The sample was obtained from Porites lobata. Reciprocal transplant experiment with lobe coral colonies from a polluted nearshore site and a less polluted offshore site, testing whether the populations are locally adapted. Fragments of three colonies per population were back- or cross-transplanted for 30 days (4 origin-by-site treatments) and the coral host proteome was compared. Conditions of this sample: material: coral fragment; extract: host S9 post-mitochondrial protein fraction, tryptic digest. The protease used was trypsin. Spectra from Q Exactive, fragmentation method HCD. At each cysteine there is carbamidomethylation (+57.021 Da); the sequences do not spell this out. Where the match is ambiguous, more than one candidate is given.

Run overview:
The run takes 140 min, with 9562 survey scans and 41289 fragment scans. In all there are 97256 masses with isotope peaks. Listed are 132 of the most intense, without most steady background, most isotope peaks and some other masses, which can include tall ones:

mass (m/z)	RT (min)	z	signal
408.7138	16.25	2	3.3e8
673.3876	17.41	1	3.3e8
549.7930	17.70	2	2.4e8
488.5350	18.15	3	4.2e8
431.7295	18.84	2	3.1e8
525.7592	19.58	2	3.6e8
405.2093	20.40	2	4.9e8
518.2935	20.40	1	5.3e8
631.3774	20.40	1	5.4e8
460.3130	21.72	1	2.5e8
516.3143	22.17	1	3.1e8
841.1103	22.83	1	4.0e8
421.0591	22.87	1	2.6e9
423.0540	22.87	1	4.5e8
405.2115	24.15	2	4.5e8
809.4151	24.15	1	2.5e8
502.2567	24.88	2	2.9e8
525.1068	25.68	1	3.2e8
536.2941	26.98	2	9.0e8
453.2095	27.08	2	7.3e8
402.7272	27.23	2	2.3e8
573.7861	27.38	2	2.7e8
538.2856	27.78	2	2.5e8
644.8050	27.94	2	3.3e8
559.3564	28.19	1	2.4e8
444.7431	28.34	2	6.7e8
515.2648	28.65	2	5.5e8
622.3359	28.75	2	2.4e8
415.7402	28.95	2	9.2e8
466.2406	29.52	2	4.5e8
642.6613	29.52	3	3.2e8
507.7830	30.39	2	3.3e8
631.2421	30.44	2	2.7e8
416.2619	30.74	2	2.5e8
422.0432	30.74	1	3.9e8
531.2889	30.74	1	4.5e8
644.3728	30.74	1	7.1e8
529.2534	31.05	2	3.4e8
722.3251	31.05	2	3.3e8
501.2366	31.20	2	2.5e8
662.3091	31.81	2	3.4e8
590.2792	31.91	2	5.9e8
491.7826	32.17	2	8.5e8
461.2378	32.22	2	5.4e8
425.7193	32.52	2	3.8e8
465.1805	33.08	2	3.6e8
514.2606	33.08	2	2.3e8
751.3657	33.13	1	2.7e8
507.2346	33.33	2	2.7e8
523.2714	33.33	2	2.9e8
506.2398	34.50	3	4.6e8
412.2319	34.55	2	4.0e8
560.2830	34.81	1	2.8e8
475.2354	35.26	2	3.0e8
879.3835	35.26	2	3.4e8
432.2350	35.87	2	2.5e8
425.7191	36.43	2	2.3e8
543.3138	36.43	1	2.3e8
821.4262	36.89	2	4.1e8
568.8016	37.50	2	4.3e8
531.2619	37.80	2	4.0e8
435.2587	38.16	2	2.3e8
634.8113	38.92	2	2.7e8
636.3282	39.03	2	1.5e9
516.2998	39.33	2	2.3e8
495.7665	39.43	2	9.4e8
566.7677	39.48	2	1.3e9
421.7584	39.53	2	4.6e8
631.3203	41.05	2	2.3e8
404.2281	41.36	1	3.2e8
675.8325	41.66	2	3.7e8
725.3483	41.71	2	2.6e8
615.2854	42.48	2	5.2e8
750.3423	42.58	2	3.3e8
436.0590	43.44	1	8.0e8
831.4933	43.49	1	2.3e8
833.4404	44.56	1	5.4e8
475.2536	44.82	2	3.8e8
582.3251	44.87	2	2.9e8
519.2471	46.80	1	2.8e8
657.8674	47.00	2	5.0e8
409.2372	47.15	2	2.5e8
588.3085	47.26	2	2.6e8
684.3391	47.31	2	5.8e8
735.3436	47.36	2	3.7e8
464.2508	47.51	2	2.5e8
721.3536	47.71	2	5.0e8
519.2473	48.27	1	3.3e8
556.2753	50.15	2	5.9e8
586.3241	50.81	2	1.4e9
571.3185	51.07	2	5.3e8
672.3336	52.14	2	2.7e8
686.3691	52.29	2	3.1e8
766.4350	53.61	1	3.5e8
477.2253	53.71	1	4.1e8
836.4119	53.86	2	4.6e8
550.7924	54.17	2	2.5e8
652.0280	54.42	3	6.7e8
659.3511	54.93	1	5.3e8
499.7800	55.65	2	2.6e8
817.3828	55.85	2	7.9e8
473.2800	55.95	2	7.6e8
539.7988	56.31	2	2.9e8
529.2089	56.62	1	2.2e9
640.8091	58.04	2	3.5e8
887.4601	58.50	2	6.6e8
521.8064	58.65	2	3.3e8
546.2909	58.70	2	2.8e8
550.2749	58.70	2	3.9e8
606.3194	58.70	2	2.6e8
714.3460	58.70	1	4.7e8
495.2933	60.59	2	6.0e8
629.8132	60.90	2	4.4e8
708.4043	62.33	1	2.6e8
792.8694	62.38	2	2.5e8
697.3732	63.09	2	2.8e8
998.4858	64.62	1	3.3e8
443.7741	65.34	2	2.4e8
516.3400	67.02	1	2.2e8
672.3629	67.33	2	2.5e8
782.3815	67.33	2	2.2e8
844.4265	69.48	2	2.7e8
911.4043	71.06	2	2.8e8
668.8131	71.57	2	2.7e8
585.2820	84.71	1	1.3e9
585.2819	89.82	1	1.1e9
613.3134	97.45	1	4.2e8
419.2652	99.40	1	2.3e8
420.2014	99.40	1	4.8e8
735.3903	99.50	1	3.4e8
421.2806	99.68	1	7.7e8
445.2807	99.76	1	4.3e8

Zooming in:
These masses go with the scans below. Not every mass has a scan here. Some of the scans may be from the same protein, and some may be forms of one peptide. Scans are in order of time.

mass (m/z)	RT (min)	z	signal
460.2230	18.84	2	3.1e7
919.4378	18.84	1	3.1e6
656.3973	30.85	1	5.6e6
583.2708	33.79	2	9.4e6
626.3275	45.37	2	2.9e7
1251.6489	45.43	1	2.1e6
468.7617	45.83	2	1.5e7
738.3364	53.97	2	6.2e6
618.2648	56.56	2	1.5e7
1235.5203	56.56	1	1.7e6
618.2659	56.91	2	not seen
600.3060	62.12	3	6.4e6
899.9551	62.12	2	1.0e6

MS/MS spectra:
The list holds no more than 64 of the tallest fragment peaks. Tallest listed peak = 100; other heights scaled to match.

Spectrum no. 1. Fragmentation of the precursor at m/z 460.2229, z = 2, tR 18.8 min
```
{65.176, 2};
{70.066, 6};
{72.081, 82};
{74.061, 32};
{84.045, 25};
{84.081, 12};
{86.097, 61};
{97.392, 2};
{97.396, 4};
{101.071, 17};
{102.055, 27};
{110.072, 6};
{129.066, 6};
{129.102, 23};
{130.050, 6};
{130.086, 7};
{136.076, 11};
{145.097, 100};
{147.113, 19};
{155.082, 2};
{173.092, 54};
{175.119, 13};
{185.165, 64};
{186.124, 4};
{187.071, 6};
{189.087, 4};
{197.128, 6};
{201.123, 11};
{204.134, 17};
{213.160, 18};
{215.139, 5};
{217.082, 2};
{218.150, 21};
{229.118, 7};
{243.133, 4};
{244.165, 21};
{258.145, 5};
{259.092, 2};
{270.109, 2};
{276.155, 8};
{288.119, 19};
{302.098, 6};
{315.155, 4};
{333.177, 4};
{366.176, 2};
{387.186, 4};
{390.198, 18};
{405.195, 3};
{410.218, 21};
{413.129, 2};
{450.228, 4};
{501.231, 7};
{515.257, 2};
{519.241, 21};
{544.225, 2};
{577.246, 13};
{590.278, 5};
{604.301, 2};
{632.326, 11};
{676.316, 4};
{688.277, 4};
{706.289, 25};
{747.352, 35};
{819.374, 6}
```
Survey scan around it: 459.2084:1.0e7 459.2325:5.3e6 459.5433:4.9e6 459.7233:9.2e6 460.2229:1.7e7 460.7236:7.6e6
Proposed peptides:
* TADIEGEGK (confidence 99%)
Annotated peaks:
mz,ion
74.061,a1
84.045,imm E-H2O
84.081,imm K-NH3
86.097,imm L/I
102.055,imm E
129.102,y1-H2O
130.086,y1-NH3
145.097,a2
147.113,y1
155.082,b2-H2O
173.092,b2
186.124,y2-H2O
187.071,internal-AD
201.123,internal-DI-CO
204.134,y2
215.139,internal-IE-CO
229.118,internal-DI
243.133,internal-IE
270.109,b3-H2O
288.119,b3
333.177,y3
390.198,y4
501.231,y5-H2O
519.241,y5
632.326,y6
747.352,y7

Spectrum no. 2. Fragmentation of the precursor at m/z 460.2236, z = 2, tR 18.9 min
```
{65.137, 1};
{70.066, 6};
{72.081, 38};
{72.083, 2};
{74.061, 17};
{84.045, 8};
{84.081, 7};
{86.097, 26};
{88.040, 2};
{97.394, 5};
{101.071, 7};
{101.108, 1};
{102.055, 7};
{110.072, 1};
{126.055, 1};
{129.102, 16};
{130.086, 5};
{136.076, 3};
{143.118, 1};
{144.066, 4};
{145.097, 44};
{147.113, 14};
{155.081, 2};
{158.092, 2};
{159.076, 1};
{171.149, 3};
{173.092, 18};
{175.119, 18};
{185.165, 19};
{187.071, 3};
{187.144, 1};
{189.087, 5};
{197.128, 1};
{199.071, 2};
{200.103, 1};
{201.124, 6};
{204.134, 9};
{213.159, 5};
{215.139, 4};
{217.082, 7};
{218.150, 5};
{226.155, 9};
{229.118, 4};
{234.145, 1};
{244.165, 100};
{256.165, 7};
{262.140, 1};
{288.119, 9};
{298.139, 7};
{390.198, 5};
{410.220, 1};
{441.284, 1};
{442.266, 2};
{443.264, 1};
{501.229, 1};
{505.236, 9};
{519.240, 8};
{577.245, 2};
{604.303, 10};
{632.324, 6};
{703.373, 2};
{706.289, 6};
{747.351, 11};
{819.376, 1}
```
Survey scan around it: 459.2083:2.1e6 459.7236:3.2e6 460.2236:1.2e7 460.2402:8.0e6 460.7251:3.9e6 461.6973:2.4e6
Same precursor as scan 1 and at about the same time. Recurring here: that scan's b2, b3, y1, y2, y4, y5, y6 and y7.
Proposed peptides:
* TADIEGEGK (confidence 99%)
Annotated peaks:
mz,ion
74.061,a1
84.045,imm E-H2O
84.081,imm K-NH3
86.097,imm L/I
88.040,imm D
101.108,imm K
102.055,imm E
129.102,y1-H2O
130.086,y1-NH3
145.097,a2
147.113,y1
155.081,b2-H2O
173.092,b2
204.134,y2
288.119,b3
390.198,y4
501.229,y5-H2O
519.240,y5
632.324,y6
747.351,y7

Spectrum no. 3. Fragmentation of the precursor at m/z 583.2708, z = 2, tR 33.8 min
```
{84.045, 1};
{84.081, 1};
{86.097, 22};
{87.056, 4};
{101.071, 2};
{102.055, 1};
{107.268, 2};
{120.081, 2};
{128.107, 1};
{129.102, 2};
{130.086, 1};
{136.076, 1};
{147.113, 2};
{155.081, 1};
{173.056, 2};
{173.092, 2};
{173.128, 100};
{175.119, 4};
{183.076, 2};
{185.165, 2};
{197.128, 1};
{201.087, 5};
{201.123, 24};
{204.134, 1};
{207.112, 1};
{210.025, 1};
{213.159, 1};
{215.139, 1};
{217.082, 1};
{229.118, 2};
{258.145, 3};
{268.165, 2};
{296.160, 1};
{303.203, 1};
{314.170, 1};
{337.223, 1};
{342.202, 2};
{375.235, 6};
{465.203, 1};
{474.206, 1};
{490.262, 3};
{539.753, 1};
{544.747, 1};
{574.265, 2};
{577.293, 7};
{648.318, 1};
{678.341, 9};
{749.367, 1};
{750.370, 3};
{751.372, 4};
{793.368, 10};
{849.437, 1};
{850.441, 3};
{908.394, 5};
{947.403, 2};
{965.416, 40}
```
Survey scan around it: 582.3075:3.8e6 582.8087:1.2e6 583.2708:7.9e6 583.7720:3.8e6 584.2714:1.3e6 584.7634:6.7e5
Proposed peptides:
* SLGDDTSDSLR (confidence 99%)
Annotated peaks:
mz,ion
86.097,imm L/I
173.056,internal-GD
173.128,a2
175.119,y1
201.123,b2
217.082,internal-DT
258.145,b3
375.235,y3
474.206,y9-H2O^2+
490.262,y4
539.753,y10^2+
574.265,p-H2O^2+
577.293,y5
678.341,y6
793.368,y7
908.394,y8
947.403,y9-H2O
965.416,y9

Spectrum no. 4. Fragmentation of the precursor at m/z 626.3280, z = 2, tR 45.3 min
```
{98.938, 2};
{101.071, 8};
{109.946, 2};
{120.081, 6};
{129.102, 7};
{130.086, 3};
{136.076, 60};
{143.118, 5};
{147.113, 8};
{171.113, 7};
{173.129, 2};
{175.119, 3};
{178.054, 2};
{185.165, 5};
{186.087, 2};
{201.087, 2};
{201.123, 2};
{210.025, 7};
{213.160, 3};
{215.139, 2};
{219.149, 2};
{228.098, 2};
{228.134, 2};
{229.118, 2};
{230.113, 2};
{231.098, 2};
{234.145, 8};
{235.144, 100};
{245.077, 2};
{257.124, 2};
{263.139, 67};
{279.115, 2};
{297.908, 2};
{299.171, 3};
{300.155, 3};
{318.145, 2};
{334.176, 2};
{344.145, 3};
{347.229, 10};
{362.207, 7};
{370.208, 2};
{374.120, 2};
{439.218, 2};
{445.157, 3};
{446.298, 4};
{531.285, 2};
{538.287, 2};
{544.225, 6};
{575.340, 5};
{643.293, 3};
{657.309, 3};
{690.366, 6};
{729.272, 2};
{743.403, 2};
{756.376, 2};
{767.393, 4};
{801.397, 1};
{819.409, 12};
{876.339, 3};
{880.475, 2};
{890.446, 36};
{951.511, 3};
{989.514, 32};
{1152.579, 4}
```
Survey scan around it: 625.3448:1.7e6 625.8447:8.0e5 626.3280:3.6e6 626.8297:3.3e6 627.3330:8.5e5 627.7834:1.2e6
Proposed peptides:
* VYVAEDEVLSK (confidence 99%)
Annotated peaks:
mz,ion
129.102,y1-H2O
130.086,y1-NH3
136.076,imm Y
143.118,internal-VA-CO
147.113,y1
171.113,internal-VA
173.129,internal-LS-CO
185.165,internal-VL-CO
201.087,internal-AE
201.123,internal-LS
213.160,internal-VL
229.118,internal-EV
234.145,y2
235.144,a2
245.077,internal-ED
263.139,b2
300.155,internal-VAE
334.176,internal-YVA
344.145,internal-DEV
347.229,y3
362.207,b3
374.120,internal-EDE
445.157,internal-AEDE
446.298,y4
575.340,y5
690.366,y6
801.397,y7-H2O
819.409,y7
890.446,y8
989.514,y9
1152.579,y10

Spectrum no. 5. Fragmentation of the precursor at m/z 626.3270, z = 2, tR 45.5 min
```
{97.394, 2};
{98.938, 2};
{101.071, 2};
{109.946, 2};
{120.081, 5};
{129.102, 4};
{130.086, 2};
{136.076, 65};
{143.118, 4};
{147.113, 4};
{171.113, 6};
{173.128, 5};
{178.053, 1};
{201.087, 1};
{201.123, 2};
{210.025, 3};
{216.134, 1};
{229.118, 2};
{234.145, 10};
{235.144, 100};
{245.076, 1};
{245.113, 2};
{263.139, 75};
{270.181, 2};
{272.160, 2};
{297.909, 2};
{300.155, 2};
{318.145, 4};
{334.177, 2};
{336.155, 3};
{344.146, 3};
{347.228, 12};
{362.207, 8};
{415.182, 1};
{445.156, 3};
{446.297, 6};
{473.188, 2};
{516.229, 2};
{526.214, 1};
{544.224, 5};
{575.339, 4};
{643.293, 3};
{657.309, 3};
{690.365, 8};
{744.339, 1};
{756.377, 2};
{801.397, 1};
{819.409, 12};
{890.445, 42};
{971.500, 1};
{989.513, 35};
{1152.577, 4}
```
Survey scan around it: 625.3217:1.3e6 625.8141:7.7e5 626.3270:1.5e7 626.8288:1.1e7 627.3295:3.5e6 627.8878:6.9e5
The same precursor as scan 4 and at about the same time. Shared peaks include scan 4's y3, y4, y5, y6, y7, y8, y9 and y10.
Proposed peptides:
* VYVAEDEVLSK (confidence 99%)
Annotated peaks:
mz,ion
129.102,y1-H2O
130.086,y1-NH3
136.076,imm Y
143.118,internal-VA-CO
147.113,y1
171.113,internal-VA
173.128,internal-LS-CO
201.087,internal-AE
201.123,internal-LS
216.134,y2-H2O
229.118,internal-EV
234.145,y2
235.144,a2
245.076,internal-ED
263.139,b2
300.155,internal-VAE
334.177,internal-YVA
344.146,internal-DEV
347.228,y3
362.207,b3
415.182,internal-VAED
445.156,internal-AEDE
446.297,y4
473.188,internal-EDEV
575.339,y5
690.365,y6
801.397,y7-H2O
819.409,y7
890.445,y8
971.500,y9-H2O
989.513,y9
1152.577,y10

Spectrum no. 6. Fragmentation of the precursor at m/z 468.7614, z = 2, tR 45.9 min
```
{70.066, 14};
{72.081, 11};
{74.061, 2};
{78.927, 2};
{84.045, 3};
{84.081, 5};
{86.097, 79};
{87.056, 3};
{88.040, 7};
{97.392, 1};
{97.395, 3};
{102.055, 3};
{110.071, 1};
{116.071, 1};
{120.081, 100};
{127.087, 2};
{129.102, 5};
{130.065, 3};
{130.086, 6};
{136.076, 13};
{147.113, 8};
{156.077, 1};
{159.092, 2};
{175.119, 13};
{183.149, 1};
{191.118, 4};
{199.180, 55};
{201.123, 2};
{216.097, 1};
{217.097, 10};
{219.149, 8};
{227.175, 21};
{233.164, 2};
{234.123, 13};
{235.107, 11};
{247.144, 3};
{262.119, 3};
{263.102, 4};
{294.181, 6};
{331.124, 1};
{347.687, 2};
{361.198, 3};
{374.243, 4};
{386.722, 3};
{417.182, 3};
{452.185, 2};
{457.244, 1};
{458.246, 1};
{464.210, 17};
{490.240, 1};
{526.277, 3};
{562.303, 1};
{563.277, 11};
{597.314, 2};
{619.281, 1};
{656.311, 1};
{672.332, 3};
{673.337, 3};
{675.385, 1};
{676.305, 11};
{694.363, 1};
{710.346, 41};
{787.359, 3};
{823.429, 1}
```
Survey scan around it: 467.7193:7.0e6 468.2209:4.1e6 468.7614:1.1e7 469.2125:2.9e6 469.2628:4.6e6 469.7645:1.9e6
Proposed peptides:
* IIFVSSDR (confidence 95%)
Annotated peaks:
mz,ion
72.081,imm V
86.097,imm L/I
88.040,imm D
120.081,imm F
175.119,y1
199.180,a2
219.149,internal-FV-CO
227.175,b2
247.144,internal-FV
374.243,b3
464.210,y4
563.277,y5
710.346,y6
823.429,y7

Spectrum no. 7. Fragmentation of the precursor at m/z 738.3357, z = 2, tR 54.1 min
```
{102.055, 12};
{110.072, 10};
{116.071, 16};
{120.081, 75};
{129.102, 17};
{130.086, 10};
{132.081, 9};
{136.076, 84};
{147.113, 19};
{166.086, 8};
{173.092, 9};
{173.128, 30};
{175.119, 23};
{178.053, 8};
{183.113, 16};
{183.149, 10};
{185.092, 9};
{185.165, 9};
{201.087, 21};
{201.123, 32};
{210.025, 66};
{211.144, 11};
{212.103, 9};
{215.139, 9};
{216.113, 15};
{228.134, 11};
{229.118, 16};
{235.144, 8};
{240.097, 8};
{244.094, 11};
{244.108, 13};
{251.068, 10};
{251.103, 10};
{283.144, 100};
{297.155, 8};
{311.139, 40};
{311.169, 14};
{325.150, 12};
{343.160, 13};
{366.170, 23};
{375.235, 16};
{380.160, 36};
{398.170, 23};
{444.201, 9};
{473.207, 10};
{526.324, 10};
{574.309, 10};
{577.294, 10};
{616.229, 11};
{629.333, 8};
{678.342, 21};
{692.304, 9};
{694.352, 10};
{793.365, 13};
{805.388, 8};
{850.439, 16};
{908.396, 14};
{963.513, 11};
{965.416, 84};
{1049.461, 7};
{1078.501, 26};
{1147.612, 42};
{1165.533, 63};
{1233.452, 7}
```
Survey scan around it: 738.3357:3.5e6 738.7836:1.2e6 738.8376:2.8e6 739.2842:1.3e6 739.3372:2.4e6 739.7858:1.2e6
Compared with scan 3, this peptide measures about 310.13 Da heavier. Recurring here: that scan's y1, y3, y5, y6, y7, y8 and y9.
Proposed peptides:
* FYSLGDDTSDSLR (confidence 99%)
Annotated peaks:
mz,ion
120.081,imm F
136.076,imm Y
173.128,internal-SL-CO
175.119,y1
183.113,internal-SL-H2O
201.123,internal-SL
251.103,internal-YS
283.144,a2
311.139,b2
375.235,y3
380.160,b3-H2O
398.170,b3
577.294,y5
678.342,y6
793.365,y7
908.396,y8
965.416,y9
1078.501,y10
1165.533,y11

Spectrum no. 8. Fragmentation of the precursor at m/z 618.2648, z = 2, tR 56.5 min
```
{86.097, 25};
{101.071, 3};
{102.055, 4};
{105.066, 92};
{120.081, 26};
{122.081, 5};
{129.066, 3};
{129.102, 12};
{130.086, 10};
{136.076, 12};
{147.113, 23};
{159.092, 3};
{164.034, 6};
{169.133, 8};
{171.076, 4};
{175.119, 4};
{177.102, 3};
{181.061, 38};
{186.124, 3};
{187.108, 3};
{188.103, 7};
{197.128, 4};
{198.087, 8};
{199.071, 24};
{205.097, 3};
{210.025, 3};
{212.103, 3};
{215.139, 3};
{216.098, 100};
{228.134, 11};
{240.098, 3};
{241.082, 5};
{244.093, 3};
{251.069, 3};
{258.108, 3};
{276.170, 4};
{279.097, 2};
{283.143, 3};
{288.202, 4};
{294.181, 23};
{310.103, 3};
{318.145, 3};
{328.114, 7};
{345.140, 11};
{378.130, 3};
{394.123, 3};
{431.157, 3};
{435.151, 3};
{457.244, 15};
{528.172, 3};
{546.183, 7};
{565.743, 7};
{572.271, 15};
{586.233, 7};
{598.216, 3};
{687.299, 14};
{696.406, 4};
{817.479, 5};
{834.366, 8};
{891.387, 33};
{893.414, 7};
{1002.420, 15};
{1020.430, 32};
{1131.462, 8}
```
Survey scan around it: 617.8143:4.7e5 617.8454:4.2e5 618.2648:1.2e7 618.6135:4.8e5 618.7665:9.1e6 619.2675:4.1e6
Proposed peptides:
* SQEGFDDYFK (confidence 99%)
Annotated peaks:
mz,ion
101.071,imm Q
102.055,imm E
120.081,imm F
129.102,y1-H2O
130.086,y1-NH3
136.076,imm Y
147.113,y1
177.102,internal-GF-CO
188.103,a2
198.087,b2-H2O
199.071,b2-NH3
205.097,internal-GF
216.098,b2
240.098,internal-QE-H2O
258.108,internal-QE
276.170,y2-H2O
279.097,internal-DY
294.181,y2
328.114,b3-NH3
345.140,b3
378.130,internal-FDD
394.123,internal-DDY
435.151,internal-GFDD
457.244,y3
565.743,y9-H2O^2+
572.271,y4
687.299,y5
834.366,y6
891.387,y7
1002.420,y8-H2O
1020.430,y8
1131.462,y9-NH3

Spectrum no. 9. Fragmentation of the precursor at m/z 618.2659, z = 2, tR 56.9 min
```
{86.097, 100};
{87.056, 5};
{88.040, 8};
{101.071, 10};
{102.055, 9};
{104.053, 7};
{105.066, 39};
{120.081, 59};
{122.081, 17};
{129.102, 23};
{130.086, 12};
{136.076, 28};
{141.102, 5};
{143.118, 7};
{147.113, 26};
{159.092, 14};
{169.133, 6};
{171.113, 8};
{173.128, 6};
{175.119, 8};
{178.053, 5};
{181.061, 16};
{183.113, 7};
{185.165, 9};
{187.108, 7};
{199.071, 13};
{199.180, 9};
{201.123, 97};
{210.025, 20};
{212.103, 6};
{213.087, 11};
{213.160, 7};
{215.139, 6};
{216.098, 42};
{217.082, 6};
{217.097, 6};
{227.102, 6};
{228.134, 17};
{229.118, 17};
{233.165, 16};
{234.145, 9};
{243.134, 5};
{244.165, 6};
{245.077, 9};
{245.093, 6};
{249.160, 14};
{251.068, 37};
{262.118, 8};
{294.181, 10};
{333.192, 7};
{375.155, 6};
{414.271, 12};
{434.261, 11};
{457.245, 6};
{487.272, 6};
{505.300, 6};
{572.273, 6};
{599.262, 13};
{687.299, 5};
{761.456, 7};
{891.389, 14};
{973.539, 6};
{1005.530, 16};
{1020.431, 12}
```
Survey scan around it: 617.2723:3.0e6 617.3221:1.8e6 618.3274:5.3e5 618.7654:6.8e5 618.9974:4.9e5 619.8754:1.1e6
Same precursor as scan 8 and at about the same time. Recurring here: that scan's b2, y1, y2, y3, y4, y5, y7 and y8.
Proposed peptides:
* SQEGFDDYFK (confidence 99%)
Annotated peaks:
mz,ion
88.040,imm D
101.071,imm Q
102.055,imm E
120.081,imm F
129.102,y1-H2O
130.086,y1-NH3
136.076,imm Y
147.113,y1
199.071,b2-NH3
216.098,b2
294.181,y2
457.245,y3
572.273,y4
687.299,y5
891.389,y7
1020.431,y8

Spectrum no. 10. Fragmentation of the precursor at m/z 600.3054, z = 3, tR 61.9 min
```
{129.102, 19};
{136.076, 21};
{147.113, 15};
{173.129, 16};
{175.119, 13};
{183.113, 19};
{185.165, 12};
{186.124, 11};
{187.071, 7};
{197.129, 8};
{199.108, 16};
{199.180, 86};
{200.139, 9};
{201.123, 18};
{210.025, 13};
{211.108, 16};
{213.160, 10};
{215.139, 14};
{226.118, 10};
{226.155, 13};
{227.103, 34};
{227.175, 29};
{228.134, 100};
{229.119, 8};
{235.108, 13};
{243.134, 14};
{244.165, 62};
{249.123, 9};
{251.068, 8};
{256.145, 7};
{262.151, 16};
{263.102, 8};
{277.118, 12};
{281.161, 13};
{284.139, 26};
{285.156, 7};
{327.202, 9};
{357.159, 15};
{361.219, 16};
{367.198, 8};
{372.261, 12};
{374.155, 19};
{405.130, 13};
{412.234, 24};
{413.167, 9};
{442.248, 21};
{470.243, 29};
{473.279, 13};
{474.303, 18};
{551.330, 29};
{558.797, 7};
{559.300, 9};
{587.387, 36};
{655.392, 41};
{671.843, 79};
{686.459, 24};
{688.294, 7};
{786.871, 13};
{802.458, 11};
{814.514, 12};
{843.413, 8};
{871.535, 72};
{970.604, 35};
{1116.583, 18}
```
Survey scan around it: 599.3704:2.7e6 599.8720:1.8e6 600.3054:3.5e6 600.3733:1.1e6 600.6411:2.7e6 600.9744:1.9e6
Proposed peptides:
* LLDDPEGEQFPWKPK (confidence 99%)
Annotated peaks:
mz,ion
129.102,y1-H2O
147.113,y1
199.180,a2
226.155,y2-H2O
227.175,b2
244.165,y2
372.261,y3
412.234,internal-PWK
413.167,internal-PEGE
558.797,y9^2+
559.300,internal-FPWK
655.392,y5
671.843,y11^2+
688.294,internal-PEGEQF
786.871,y13^2+
802.458,y6
843.413,y14^2+
1116.583,y9

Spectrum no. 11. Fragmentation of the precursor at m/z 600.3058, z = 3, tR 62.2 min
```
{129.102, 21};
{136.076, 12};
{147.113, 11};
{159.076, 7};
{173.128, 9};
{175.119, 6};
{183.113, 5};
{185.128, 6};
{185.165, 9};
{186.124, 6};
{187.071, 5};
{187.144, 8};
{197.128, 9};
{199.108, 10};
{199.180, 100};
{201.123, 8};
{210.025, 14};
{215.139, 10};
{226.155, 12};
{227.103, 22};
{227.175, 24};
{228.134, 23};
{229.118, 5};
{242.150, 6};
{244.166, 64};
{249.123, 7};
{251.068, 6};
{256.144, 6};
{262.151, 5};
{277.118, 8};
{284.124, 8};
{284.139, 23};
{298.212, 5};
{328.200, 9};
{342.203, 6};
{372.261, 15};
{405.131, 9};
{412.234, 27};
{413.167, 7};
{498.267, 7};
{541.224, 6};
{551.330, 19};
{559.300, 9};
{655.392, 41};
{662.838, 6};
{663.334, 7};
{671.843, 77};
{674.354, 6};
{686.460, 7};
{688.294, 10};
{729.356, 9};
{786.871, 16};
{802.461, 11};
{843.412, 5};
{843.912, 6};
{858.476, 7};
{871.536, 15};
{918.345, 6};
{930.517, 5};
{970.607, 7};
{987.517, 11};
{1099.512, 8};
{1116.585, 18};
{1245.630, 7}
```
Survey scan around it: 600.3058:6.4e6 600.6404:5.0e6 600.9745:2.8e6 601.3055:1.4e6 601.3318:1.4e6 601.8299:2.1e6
The same precursor as scan 10 and at about the same time. Shared peaks include scan 10's y2, y3, y5, y6, y9, y11^2+, y13^2+ and y14^2+.
Proposed peptides:
* LLDDPEGEQFPWKPK (confidence 99%)
Annotated peaks:
mz,ion
129.102,y1-H2O
147.113,y1
159.076,internal-EG-CO
187.071,internal-EG
199.108,internal-PE-CO
199.180,a2
201.123,internal-LD-CO
226.155,y2-H2O
227.103,internal-PE
227.175,b2
229.118,internal-LD
244.166,y2
256.144,internal-PW-CO
284.124,internal-PEG
284.139,internal-PW
328.200,y5^2+
342.203,b3
372.261,y3
412.234,internal-PWK
413.167,internal-PEGE
541.224,internal-PEGEQ
559.300,internal-FPWK
655.392,y5
662.838,y11-H2O^2+
663.334,y11-NH3^2+
671.843,y11^2+
688.294,internal-PEGEQF
729.356,y12^2+
786.871,y13^2+
802.461,y6
843.412,y14^2+
843.912,y14^2+ isotope
930.517,y7
1116.585,y9
1245.630,y10

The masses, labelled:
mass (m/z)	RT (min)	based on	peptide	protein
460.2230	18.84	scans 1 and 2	TADIEGEGK	Nucleoredoxin (A0ABN8PVN1)
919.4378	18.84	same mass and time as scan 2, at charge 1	TADIEGEGK	Nucleoredoxin (A0ABN8PVN1)
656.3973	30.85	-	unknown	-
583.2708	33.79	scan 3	SLGDDTSDSLR	Nucleoredoxin (A0ABN8PVN1)
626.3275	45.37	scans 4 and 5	VYVAEDEVLSK	Nucleoredoxin (A0ABN8PVN1)
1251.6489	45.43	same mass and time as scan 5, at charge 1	VYVAEDEVLSK	Nucleoredoxin (A0ABN8PVN1)
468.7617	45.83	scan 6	IIFVSSDR	Nucleoredoxin (A0ABN8PVN1)
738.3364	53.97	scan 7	FYSLGDDTSDSLR	Nucleoredoxin (A0ABN8PVN1)
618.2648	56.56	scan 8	SQEGFDDYFK	Nucleoredoxin (A0ABN8PVN1)
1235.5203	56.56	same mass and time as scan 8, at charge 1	SQEGFDDYFK	Nucleoredoxin (A0ABN8PVN1)
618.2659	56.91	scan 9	SQEGFDDYFK	Nucleoredoxin (A0ABN8PVN1)
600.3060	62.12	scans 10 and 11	LLDDPEGEQFPWKPK	Nucleoredoxin (A0ABN8PVN1)
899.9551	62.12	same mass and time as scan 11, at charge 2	LLDDPEGEQFPWKPK	Nucleoredoxin (A0ABN8PVN1)

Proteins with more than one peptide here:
- Scans 1, 2, 3, 4, 5, 6, 7, 8, 9, 10 and 11: 7 peptides of Nucleoredoxin (PLOB_00047464, A0ABN8PVN1). These scans cover residues 23-31, 133-147, 211-228, 344-356 and 378-388 of its 410 residues.